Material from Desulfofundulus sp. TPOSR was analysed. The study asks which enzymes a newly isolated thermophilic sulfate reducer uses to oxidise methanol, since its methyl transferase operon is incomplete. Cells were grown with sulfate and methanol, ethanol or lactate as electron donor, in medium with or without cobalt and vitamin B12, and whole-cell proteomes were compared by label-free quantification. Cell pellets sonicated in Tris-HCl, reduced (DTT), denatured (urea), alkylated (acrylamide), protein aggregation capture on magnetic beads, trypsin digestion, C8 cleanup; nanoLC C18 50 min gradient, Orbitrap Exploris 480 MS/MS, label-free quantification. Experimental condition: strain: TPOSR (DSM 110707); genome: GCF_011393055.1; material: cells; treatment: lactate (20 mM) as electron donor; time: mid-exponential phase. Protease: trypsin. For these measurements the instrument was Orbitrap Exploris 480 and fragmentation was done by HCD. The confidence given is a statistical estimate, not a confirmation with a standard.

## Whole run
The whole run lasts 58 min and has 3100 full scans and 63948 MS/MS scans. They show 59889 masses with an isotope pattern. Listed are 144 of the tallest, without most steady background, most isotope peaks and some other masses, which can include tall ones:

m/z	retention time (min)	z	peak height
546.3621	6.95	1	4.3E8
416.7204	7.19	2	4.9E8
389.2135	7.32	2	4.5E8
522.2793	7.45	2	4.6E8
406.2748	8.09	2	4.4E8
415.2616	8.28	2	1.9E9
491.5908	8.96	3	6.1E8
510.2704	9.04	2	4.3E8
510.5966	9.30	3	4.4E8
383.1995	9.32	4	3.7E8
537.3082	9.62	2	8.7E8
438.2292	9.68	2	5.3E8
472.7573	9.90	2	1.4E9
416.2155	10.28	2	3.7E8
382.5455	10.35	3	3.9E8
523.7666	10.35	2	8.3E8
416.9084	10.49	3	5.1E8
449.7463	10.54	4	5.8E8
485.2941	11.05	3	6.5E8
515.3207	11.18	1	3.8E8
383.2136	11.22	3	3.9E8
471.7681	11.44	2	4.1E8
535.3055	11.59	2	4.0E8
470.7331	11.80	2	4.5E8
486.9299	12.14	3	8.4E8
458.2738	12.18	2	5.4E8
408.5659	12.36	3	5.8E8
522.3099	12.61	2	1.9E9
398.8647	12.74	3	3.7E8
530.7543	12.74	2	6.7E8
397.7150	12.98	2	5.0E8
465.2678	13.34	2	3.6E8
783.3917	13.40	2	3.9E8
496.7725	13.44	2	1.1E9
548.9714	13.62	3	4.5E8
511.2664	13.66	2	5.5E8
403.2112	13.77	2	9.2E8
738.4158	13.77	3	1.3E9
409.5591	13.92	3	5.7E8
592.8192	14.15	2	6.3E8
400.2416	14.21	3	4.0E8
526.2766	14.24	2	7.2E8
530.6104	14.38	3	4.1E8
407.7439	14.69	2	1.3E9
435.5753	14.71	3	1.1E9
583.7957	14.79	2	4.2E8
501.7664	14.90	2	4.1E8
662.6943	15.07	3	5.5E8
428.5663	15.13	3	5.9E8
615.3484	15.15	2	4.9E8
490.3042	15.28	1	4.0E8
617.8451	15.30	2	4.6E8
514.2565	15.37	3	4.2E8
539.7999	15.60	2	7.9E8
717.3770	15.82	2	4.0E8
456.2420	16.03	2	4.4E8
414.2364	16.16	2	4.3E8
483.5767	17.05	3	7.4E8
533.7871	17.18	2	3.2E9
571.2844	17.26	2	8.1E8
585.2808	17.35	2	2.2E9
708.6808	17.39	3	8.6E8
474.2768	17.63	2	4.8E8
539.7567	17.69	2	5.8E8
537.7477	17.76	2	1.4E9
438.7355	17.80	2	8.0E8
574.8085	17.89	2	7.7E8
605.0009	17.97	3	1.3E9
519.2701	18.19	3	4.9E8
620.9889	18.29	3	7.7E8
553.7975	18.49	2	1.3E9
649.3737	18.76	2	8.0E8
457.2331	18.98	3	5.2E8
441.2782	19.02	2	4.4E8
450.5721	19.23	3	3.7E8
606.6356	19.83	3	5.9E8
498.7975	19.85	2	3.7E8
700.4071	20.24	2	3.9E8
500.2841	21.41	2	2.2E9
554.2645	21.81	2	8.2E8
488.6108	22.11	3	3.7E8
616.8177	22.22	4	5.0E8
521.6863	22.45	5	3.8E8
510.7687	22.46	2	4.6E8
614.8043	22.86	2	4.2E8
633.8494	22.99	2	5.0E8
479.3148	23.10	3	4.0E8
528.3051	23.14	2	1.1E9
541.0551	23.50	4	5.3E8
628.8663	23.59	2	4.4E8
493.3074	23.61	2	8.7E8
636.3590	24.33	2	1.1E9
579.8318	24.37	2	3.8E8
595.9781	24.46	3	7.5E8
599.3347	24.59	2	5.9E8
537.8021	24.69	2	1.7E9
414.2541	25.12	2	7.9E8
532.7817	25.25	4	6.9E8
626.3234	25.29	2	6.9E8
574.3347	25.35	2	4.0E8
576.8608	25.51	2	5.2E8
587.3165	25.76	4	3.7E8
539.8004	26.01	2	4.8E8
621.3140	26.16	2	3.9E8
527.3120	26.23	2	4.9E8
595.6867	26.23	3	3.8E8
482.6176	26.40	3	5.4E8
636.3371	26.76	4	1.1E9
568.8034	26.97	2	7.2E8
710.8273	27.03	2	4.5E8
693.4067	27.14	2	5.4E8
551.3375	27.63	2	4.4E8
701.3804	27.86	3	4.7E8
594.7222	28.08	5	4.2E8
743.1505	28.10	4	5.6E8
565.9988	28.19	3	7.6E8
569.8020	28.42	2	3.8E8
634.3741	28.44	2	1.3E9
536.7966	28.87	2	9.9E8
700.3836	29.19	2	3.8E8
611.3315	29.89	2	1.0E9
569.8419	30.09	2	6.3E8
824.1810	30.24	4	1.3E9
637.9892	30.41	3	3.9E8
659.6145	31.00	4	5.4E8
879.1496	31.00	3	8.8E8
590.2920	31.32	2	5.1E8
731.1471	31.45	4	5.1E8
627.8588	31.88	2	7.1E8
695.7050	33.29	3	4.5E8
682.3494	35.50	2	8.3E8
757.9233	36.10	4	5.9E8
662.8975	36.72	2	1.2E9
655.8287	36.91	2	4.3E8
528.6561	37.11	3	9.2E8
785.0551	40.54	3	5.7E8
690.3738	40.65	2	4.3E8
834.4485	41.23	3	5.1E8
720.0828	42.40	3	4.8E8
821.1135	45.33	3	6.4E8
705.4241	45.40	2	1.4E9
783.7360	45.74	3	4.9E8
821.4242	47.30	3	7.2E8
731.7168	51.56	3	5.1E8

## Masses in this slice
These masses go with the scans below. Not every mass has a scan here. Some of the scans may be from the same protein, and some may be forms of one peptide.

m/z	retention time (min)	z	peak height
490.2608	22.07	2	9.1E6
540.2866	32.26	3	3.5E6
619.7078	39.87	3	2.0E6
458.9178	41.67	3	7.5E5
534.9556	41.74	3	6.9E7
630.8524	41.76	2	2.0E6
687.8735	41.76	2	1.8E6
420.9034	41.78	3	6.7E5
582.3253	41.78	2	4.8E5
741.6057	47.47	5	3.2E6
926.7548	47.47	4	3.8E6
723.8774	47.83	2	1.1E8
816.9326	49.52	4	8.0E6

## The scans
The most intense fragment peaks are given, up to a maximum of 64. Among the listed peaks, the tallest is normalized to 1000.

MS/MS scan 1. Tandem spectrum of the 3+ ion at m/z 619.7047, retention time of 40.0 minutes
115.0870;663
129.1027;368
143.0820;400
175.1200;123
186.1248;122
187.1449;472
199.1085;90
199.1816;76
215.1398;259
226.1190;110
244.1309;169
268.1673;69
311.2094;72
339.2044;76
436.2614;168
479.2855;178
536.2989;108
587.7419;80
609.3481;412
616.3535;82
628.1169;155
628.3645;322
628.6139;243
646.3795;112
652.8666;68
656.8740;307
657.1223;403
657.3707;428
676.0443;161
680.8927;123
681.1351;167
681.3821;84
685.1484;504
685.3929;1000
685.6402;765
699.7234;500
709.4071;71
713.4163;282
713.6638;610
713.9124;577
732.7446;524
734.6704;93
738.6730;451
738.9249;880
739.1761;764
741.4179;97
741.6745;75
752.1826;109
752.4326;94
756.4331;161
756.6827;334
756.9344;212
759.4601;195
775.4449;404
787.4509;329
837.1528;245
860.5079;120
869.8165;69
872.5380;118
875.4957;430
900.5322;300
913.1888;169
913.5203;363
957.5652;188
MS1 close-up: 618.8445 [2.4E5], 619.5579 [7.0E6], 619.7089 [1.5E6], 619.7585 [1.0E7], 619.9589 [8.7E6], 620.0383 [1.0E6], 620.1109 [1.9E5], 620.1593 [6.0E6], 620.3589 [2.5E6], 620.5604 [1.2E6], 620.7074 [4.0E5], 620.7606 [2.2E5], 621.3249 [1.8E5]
Candidate: VAIREFALPTLSIEGLK
Reliability: 90%
From: CoB--CoM heterodisulfide reductase subunit C (SAMN02745219_00974, A0A1M6DMA6, Desulfofundulus thermosubterraneus)
Peaks accounted for:
y1-H2O	129.10
y9(2+)	479.29
y6-H2O	628.36
y6	646.38
y13(2+)	709.41
y7	759.46
b7	787.45
y8	860.51
a8	872.54
b8	900.53
y9	957.57

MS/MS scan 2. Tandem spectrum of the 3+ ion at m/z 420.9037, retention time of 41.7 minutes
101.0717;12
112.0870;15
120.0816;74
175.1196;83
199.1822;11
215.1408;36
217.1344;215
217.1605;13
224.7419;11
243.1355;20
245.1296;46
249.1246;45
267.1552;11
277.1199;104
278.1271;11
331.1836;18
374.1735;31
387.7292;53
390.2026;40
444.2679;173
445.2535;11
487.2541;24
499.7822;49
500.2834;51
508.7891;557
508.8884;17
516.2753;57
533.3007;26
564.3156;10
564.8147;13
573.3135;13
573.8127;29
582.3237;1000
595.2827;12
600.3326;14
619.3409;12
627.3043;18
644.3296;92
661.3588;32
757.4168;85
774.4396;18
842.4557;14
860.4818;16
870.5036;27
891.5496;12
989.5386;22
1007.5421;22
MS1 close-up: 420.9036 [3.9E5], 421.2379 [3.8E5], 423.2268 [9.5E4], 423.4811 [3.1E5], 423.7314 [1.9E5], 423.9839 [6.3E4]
Candidate: PFEIIQAMRR
Reliability: 99%
From: CoB--CoM heterodisulfide reductase subunit C (SAMN02745219_00974, A0A1M6DMA6, Desulfofundulus thermosubterraneus)
Peaks accounted for:
immonium Q	101.07
immonium R-NH3	112.09
immonium F	120.08
y1	175.12
int EI-CO	215.14
a2	217.13
int EI	243.14
b2	245.13
int FE-CO	249.12
y4(2+)	267.16
int FE	277.12
y5(2+)	331.18
b3	374.17
y6(2+)	387.73
int FEI	390.20
y7(2+)	444.27
b4	487.25
y8-H2O(2+)	499.78
y8-H2O(2+)+i	500.28
y8(2+)	508.79
y4-NH3	516.28
y4	533.30
y9-H2O(2+)	573.31
y9-NH3(2+)	573.81
y9(2+)	582.32
y5-NH3	644.33
y5	661.36
y6-NH3	757.42
y6	774.44
y7-NH3	870.50

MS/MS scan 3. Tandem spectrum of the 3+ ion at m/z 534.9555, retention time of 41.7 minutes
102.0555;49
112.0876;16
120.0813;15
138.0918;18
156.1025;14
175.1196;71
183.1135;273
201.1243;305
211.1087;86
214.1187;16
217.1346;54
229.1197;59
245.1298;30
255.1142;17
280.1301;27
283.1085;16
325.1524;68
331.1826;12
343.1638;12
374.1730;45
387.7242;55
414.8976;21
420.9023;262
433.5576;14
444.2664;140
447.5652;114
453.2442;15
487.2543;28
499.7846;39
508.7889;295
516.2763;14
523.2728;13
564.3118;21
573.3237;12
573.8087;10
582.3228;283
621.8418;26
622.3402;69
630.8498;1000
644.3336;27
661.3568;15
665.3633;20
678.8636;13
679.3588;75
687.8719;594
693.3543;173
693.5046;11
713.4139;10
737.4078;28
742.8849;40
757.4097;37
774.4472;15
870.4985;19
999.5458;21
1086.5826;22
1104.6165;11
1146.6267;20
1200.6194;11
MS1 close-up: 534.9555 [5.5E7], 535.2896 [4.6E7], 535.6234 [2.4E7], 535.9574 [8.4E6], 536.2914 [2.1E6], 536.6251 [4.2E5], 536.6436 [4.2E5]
Relative to scan 2, this peptide measures about 342.16 Da heavier. The peaks in common include that scan's y1, y5, y5(2+), y6, y6(2+), y7(2+), y8(2+) and y9(2+).
Candidate: EVNPFEIIQAMRR
Reliability: 99%
From: CoB--CoM heterodisulfide reductase subunit C (SAMN02745219_00974, A0A1M6DMA6, Desulfofundulus thermosubterraneus)
Peaks accounted for:
a1	102.06
immonium R-NH3	112.09
immonium F	120.08
y1	175.12
a2	201.12
b2-H2O	211.11
int VN	214.12
int PF-CO	217.13
b2	229.12
int PF	245.13
b3-H2O	325.15
y5(2+)	331.18
b3	343.16
int PFE	374.17
y6(2+)	387.72
y10(3+)	420.90
y7(2+)	444.27
int PFEI	487.25
y8-H2O(2+)	499.78
y8(2+)	508.79
y4-NH3	516.28
y9-H2O(2+)	573.32
y9-NH3(2+)	573.81
y9(2+)	582.32
y10-H2O(2+)	621.84
y10-NH3(2+)	622.34
y10(2+)	630.85
y5-NH3	644.33
y5	661.36
y11-H2O(2+)	678.86
y11-NH3(2+)	679.36
y11(2+)	687.87
y12(2+)	737.41
y6-NH3	757.41
y6	774.45
y7-NH3	870.50
y8-NH3	999.55
y9-NH3	1146.63

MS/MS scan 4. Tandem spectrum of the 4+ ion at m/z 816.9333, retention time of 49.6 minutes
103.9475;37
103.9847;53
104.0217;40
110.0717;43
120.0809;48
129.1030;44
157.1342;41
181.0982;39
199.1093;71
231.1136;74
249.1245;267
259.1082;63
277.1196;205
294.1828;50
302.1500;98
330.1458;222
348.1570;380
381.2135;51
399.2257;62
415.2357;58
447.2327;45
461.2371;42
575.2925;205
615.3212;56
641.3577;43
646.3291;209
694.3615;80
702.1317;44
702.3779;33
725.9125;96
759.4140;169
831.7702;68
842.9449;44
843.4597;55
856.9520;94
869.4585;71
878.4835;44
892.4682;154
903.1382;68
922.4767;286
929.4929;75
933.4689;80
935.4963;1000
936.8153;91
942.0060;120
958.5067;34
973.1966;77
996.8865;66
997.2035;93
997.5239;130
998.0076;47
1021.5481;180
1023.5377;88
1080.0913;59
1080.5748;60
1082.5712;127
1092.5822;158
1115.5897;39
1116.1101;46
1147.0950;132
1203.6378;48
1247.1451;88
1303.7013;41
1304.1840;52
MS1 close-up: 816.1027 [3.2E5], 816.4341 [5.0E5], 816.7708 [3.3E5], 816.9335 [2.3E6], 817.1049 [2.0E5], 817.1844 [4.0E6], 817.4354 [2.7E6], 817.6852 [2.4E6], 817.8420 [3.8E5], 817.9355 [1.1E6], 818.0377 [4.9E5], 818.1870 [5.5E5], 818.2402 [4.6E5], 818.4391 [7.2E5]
Candidate: EFALPTLSIEGLKSLYDTGHAVYLAGAGNTR
Reliability: 99%
From: CoB--CoM heterodisulfide reductase subunit C (SAMN02745219_00974, A0A1M6DMA6, Desulfofundulus thermosubterraneus)
Peaks accounted for:
immonium H	110.07
immonium F	120.08
int PT-H2O	181.10
int PT	199.11
a2	249.12
b2-H2O	259.11
b2	277.12
b3-H2O	330.15
b3	348.16
int PTLS	399.23
y4	447.23
b4	461.24
y6	575.29
y12(2+)	615.32
int PTLSIE	641.36
y7	646.33
y14(2+)	694.36
y8	759.41
y24(3+)	831.77
y25(3+)	869.46
y26(3+)	903.14
y9	922.48
y18(2+)	933.47
y27(3+)	935.50
y28(3+)	973.20
y19(2+)	997.52
y10	1021.55
y21(2+)	1082.57
y11	1092.58
y22(2+)	1147.10
y23(2+)	1203.64
y24(2+)	1247.15
y25(2+)	1303.70

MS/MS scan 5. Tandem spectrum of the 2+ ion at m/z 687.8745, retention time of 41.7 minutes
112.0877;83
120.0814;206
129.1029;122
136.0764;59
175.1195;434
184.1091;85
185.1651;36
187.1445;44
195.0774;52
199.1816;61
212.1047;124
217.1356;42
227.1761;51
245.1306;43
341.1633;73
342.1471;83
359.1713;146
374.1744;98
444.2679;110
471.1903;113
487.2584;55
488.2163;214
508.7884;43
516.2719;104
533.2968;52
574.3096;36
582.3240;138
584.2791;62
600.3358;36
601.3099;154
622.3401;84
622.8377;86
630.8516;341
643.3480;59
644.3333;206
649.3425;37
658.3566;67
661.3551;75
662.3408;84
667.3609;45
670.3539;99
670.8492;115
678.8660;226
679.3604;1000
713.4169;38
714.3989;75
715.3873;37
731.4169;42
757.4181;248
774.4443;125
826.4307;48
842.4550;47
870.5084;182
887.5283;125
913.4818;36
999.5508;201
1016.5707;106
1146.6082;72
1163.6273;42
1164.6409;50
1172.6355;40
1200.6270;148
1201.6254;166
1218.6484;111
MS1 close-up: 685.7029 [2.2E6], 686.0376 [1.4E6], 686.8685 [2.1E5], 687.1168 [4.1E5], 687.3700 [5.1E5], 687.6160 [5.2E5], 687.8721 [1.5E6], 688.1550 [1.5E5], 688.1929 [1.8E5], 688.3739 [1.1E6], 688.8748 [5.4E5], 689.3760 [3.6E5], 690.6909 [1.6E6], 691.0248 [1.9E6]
Compared with scan 2, this peptide measures about 114.05 Da heavier. The two peak together, so the shorter may have broken off the longer in the ion source. Shared peaks include that scan's y1, y4, y5, y6, y7(2+), y8(2+) and y9(2+). Moved by the same mass: that scan's b2 to 359.17 (b3 here), b3 to 488.22 (b4 here).
Candidate: NPFEIIQAMRR
Reliability: 99%
From: CoB--CoM heterodisulfide reductase subunit C (SAMN02745219_00974, A0A1M6DMA6, Desulfofundulus thermosubterraneus)
Peaks accounted for:
immonium R-NH3	112.09
immonium F	120.08
y1	175.12
a2	184.11
b2-NH3	195.08
int II-CO	199.18
b2	212.10
int PF-CO	217.14
int II	227.18
int PF	245.13
b3-H2O	341.16
b3-NH3	342.15
b3	359.17
int PFE	374.17
y7(2+)	444.27
b4-NH3	471.19
int PFEI	487.26
b4	488.22
y8(2+)	508.79
y4-NH3	516.27
y4	533.30
y9(2+)	582.32
b5-NH3	584.28
y10-NH3(2+)	622.34
y10-NH3(2+)+i	622.84
y10(2+)	630.85
y5-NH3	644.33
y5	661.36
precursor-H2O(2+)	678.87
precursor-NH3(2+)	679.36
y6-NH3	757.42
y6	774.44
y7-NH3	870.51
y7	887.53
b8	913.48
y8-NH3	999.55
y8	1016.57
y9-NH3	1146.61
a10	1172.64
b10	1200.63
b10+i	1201.63

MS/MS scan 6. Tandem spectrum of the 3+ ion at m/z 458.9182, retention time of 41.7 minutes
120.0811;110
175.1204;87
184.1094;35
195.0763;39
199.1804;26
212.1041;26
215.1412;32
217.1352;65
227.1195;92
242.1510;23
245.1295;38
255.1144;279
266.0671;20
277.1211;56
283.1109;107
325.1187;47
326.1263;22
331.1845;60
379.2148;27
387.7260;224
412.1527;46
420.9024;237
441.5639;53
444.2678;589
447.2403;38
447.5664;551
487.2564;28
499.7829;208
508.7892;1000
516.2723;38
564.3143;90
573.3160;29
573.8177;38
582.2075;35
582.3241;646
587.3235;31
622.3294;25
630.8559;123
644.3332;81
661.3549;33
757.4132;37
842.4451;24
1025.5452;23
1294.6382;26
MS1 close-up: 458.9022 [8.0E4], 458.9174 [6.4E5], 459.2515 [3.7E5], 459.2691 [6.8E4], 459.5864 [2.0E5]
The same neutral mass as scan 5, in a different charge state and at about the same time. Recurring here: that scan's b2, y1, y5, y7(2+), y8(2+), y9(2+) and y10(2+).
Candidate: NPFEIIQAMRR
Reliability: 99%
From: CoB--CoM heterodisulfide reductase subunit C (SAMN02745219_00974, A0A1M6DMA6, Desulfofundulus thermosubterraneus)
Peaks accounted for:
immonium F	120.08
y1	175.12
a2	184.11
b2-NH3	195.08
b2	212.10
int PF-CO	217.14
int IQ	242.15
int PF	245.13
int FE	277.12
y5(2+)	331.18
y6-NH3(2+)	379.21
y6(2+)	387.73
y10(3+)	420.90
y7(2+)	444.27
int PFEI	487.26
y8-H2O(2+)	499.78
y8(2+)	508.79
y4-NH3	516.27
y9-H2O(2+)	573.32
y9-H2O(2+)+i	573.82
y9(2+)	582.32
y10(2+)	630.86
y5-NH3	644.33
y5	661.35
y6-NH3	757.41
b7	842.45

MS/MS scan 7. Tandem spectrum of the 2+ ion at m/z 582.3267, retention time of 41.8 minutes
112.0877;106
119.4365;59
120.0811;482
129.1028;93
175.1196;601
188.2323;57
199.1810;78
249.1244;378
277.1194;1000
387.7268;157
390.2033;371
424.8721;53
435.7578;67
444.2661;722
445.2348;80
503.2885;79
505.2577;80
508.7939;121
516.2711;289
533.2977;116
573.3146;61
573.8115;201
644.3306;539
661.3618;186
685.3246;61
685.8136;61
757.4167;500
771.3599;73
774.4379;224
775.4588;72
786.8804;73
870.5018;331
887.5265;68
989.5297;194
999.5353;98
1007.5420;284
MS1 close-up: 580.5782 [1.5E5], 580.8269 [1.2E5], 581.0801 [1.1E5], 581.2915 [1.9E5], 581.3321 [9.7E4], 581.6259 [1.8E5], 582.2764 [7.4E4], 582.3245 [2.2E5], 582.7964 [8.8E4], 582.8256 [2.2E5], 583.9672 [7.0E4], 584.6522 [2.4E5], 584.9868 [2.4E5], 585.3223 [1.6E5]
Against scan 2, the neutral mass is about 97.05 Da lighter. The two peak together, so the shorter may have broken off the longer in the ion source. Recurring here: that scan's y1, y4, y5, y6, y6(2+), y7(2+) and y8(2+). Shifted by that mass: scan 2's b3 to 277.12 (b2 here), b4 to 390.20 (b3 here).
Candidate: FEIIQAMRR
Reliability: 99%
From: CoB--CoM heterodisulfide reductase subunit C (SAMN02745219_00974, A0A1M6DMA6, Desulfofundulus thermosubterraneus)
Peaks accounted for:
immonium R-NH3	112.09
immonium F	120.08
y1	175.12
a2	249.12
b2	277.12
y6(2+)	387.73
b3	390.20
y7-NH3(2+)	435.76
y7(2+)	444.27
y3-NH3	445.23
b4	503.29
y8(2+)	508.79
y4-NH3	516.27
y4	533.30
precursor-H2O(2+)	573.31
precursor-NH3(2+)	573.81
y5-NH3	644.33
y5	661.36
y6-NH3	757.42
y6	774.44
y7-NH3	870.50
y7	887.53
b8	989.53
y8-NH3	999.54

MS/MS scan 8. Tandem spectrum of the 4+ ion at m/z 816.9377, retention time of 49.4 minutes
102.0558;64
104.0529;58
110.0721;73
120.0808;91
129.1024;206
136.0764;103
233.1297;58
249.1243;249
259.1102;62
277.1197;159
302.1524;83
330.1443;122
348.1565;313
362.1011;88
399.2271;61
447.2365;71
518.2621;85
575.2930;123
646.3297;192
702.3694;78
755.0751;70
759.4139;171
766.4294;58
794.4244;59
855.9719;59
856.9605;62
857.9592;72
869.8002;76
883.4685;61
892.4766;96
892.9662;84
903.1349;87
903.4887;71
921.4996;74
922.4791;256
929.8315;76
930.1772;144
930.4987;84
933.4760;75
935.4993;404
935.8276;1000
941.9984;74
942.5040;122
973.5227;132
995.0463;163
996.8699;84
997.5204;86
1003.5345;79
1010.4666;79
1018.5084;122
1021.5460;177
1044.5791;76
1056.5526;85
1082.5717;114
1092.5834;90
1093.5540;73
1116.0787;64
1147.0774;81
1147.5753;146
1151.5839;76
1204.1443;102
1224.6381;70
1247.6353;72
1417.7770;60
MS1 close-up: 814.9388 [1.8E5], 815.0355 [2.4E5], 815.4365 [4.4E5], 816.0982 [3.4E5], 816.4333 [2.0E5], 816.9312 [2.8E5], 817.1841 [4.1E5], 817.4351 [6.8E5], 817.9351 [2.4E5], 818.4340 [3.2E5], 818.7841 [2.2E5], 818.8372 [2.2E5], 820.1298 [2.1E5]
Same precursor as scan 4 and at about the same time. Recurring here: that scan's y10, y11, y18(2+), y19(2+), y21(2+), y22(2+), y26(3+) and y27(3+).
Candidate: EFALPTLSIEGLKSLYDTGHAVYLAGAGNTR
Reliability: 90%
From: CoB--CoM heterodisulfide reductase subunit C (SAMN02745219_00974, A0A1M6DMA6, Desulfofundulus thermosubterraneus)
Peaks accounted for:
a1	102.06
immonium H	110.07
immonium F	120.08
immonium Y	136.08
a2	249.12
b2-H2O	259.11
b2	277.12
b3-H2O	330.14
b3	348.16
int PTLS	399.23
y4	447.24
y6	575.29
y7	646.33
y8	759.41
y26(3+)	903.13
y9	922.48
b17-H2O(2+)	930.50
y18(2+)	933.48
y27(3+)	935.50
y27(3+)+i	935.83
y29(3+)	996.87
y19(2+)	997.52
y10-H2O	1003.53
y10	1021.55
y21(2+)	1082.57
y11	1092.58
y22(2+)	1147.08
y22(2+)+i	1147.58

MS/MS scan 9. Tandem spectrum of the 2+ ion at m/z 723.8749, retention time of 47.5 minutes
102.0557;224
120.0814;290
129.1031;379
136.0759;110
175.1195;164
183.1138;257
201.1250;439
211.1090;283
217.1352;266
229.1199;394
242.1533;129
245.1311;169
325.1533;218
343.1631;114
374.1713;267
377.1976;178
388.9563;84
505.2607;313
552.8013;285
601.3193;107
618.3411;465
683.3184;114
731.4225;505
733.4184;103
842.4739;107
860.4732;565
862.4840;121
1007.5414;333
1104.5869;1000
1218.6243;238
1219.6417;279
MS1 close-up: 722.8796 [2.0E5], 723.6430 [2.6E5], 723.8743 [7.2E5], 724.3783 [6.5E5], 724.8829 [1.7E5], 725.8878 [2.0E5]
Compared with scan 3, the neutral mass is about 156.11 Da lighter. The peaks in common include scan 3's b2, b3 and y1. Moved by the same mass, divided by the ion's charge: that scan's y6 to 618.34 (y5 here), y10(2+) to 552.80 (y9(2+) here).
Candidate: EVNPFEIIQAMR
Reliability: 99%
From: CoB--CoM heterodisulfide reductase subunit C (SAMN02745219_00974, A0A1M6DMA6, Desulfofundulus thermosubterraneus)
Peaks accounted for:
a1	102.06
immonium F	120.08
y1	175.12
a2	201.13
b2-H2O	211.11
int PF-CO	217.14
b2	229.12
int IQ	242.15
int PF	245.13
b3-H2O	325.15
b3	343.16
int PFE	374.17
y3	377.20
y4	505.26
y9(2+)	552.80
y5-NH3	601.32
y5	618.34
y6	731.42
y7	860.47
y8	1007.54
y9	1104.59
y10	1218.62

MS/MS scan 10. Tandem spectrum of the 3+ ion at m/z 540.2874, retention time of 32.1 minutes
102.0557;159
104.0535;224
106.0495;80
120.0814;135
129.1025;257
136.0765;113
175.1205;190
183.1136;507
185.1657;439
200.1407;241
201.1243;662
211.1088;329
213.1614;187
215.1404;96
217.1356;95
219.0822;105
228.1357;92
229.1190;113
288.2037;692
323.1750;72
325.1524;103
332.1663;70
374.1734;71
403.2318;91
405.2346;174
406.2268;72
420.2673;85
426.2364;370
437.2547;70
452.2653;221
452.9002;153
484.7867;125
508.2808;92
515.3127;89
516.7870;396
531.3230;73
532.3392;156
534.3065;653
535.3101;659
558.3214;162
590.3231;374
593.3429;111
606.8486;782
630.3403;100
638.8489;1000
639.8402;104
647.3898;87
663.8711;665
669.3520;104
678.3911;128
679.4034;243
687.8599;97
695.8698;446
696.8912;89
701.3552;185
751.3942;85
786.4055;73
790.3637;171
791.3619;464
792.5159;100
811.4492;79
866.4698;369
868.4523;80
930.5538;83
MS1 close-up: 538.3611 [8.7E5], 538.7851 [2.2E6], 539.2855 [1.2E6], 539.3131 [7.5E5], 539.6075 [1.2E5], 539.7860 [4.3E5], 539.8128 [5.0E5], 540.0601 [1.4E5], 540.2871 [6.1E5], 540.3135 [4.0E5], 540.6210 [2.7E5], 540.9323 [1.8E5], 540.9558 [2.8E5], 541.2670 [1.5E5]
Compared with scan 3, this peptide measures about 16.00 Da heavier. Shared peaks include that scan's b2 and y1. Moved by the same mass, divided by the ion's charge: scan 3's y7(2+) to 452.27, y8(2+) to 516.79, y9(2+) to 590.32, y10(2+) to 638.85, y10(3+) to 426.24.
Candidate: EVNPFEIIQAM[Oxidation]RR
Reliability: 99%
From: CoB--CoM heterodisulfide reductase subunit C (SAMN02745219_00974, A0A1M6DMA6, Desulfofundulus thermosubterraneus)
Peaks accounted for:
a1	102.06
immonium M	104.05
immonium F	120.08
y1	175.12
a2	201.12
b2-H2O	211.11
b2	229.12
b3-H2O	325.15
int PFE	374.17
y7-CH4SO(2+)	420.27
y10(3+)	426.24
y7(2+)	452.27
y8-CH4SO(2+)	484.79
y8(2+)	516.79
y9-CH4SO(2+)	558.32
y9(2+)	590.32
y10-CH4SO(2+)	606.85
y10-NH3(2+)	630.34
y10(2+)	638.85
y11-CH4SO(2+)	663.87
y11(2+)	695.87

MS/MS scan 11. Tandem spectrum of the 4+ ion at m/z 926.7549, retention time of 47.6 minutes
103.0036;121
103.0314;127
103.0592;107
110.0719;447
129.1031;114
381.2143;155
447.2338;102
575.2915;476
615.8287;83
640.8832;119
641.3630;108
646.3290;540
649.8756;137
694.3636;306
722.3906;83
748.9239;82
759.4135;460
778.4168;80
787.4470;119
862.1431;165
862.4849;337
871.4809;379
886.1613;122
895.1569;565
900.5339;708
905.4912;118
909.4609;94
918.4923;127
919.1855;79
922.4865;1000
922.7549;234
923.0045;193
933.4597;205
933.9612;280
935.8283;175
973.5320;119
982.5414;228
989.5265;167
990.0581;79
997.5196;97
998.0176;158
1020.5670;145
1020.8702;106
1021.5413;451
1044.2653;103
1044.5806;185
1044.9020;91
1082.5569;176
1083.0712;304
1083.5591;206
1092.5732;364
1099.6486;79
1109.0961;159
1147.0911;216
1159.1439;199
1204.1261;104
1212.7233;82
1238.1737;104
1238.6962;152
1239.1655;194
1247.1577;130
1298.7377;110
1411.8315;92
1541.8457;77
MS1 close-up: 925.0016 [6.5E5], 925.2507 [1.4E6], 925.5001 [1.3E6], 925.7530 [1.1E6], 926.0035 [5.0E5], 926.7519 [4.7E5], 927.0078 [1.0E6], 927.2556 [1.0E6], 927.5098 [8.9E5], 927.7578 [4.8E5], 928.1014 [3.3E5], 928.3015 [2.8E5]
Against scan 8, this peptide measures about 439.27 Da heavier. The peaks in common include scan 8's y8, y9, y10, y11, y18(2+), y19(2+), y21(2+) and y22(2+).
Candidate: VAIREFALPTLSIEGLKSLYDTGHAVYLAGAGNTR
Reliability: 99%
From: CoB--CoM heterodisulfide reductase subunit C (SAMN02745219_00974, A0A1M6DMA6, Desulfofundulus thermosubterraneus)
Peaks accounted for:
immonium H	110.07
y4	447.23
y6	575.29
b12-H2O(2+)	640.88
b12-NH3(2+)	641.36
y7	646.33
b12(2+)	649.88
y14(2+)	694.36
y8	759.41
b7	787.45
b24(3+)	871.48
b25(3+)	895.16
b8	900.53
y9	922.49
y18(2+)	933.46
y18(2+)+i	933.96
b27(3+)	982.54
y19(2+)	997.52
y19(2+)+i	998.02
y10	1021.54
y21(2+)	1082.56
y11	1092.57
y22(2+)	1147.09
b21(2+)	1159.14
b23(2+)	1238.17
y24(2+)	1247.16
b12	1298.74
b13	1411.83

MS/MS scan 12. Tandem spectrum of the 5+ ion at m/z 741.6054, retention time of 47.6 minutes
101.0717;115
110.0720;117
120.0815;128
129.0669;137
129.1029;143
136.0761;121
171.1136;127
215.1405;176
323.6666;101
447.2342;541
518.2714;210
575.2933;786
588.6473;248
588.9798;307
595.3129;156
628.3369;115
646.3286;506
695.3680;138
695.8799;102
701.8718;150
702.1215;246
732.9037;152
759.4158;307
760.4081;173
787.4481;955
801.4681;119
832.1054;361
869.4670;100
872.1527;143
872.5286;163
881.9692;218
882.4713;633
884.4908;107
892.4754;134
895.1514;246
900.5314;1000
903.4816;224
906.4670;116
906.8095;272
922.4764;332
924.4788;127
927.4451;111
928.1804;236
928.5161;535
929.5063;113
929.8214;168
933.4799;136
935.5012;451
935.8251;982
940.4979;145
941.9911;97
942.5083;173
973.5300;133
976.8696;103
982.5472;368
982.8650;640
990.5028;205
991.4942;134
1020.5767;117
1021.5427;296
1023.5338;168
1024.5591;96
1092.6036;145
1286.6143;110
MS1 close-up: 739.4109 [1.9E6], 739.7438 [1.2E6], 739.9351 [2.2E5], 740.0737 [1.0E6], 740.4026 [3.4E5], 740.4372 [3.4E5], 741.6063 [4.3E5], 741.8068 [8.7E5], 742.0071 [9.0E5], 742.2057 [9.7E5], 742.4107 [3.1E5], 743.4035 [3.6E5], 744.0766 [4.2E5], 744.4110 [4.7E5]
Same neutral mass as scan 11, at another charge and at about the same time. The peaks in common include that scan's b25(3+), b27(3+), y4, y6, y7, y8, y9 and y10.
Candidate: VAIREFALPTLSIEGLKSLYDTGHAVYLAGAGNTR
Reliability: 90%
From: CoB--CoM heterodisulfide reductase subunit C (SAMN02745219_00974, A0A1M6DMA6, Desulfofundulus thermosubterraneus)
Peaks accounted for:
int AG-CO	101.07
immonium H	110.07
immonium F	120.08
int AG	129.07
immonium Y	136.08
b2	171.11
int TL	215.14
y7(2+)	323.67
y4	447.23
y5	518.27
y6	575.29
y7	646.33
y8	759.42
b7	787.45
y25(3+)	869.47
b25(3+)	895.15
b8	900.53
y9	922.48
b26(3+)	928.18
b26(3+)+i	928.52
y27(3+)	935.50
b27(3+)	982.55
y10	1021.54

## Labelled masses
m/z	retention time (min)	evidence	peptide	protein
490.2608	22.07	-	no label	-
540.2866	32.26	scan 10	EVNPFEIIQAM[Oxidation]RR	CoB--CoM heterodisulfide reductase subunit C (A0A1M6DMA6)
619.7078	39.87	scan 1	VAIREFALPTLSIEGLK	CoB--CoM heterodisulfide reductase subunit C (A0A1M6DMA6)
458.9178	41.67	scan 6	NPFEIIQAMRR	CoB--CoM heterodisulfide reductase subunit C (A0A1M6DMA6)
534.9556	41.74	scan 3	EVNPFEIIQAMRR	CoB--CoM heterodisulfide reductase subunit C (A0A1M6DMA6)
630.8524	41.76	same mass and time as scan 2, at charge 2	PFEIIQAMRR	CoB--CoM heterodisulfide reductase subunit C (A0A1M6DMA6)
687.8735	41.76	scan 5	NPFEIIQAMRR	CoB--CoM heterodisulfide reductase subunit C (A0A1M6DMA6)
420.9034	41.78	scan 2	PFEIIQAMRR	CoB--CoM heterodisulfide reductase subunit C (A0A1M6DMA6)
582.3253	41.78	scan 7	FEIIQAMRR	CoB--CoM heterodisulfide reductase subunit C (A0A1M6DMA6)
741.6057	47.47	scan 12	VAIREFALPTLSIEGLKSLYDTGHAVYLAGAGNTR	CoB--CoM heterodisulfide reductase subunit C (A0A1M6DMA6)
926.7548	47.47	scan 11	VAIREFALPTLSIEGLKSLYDTGHAVYLAGAGNTR	CoB--CoM heterodisulfide reductase subunit C (A0A1M6DMA6)
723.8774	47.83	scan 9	EVNPFEIIQAMR	CoB--CoM heterodisulfide reductase subunit C (A0A1M6DMA6)
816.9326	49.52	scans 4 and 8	EFALPTLSIEGLKSLYDTGHAVYLAGAGNTR	CoB--CoM heterodisulfide reductase subunit C (A0A1M6DMA6)

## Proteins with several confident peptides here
- Scans 1, 2, 3, 4, 5, 6, 7, 8, 9, 10, 11 and 12: 8 peptides of CoB--CoM heterodisulfide reductase subunit C (SAMN02745219_00974, A0A1M6DMA6, Desulfofundulus thermosubterraneus). These scans cover residues 93-140 of its 184 residues.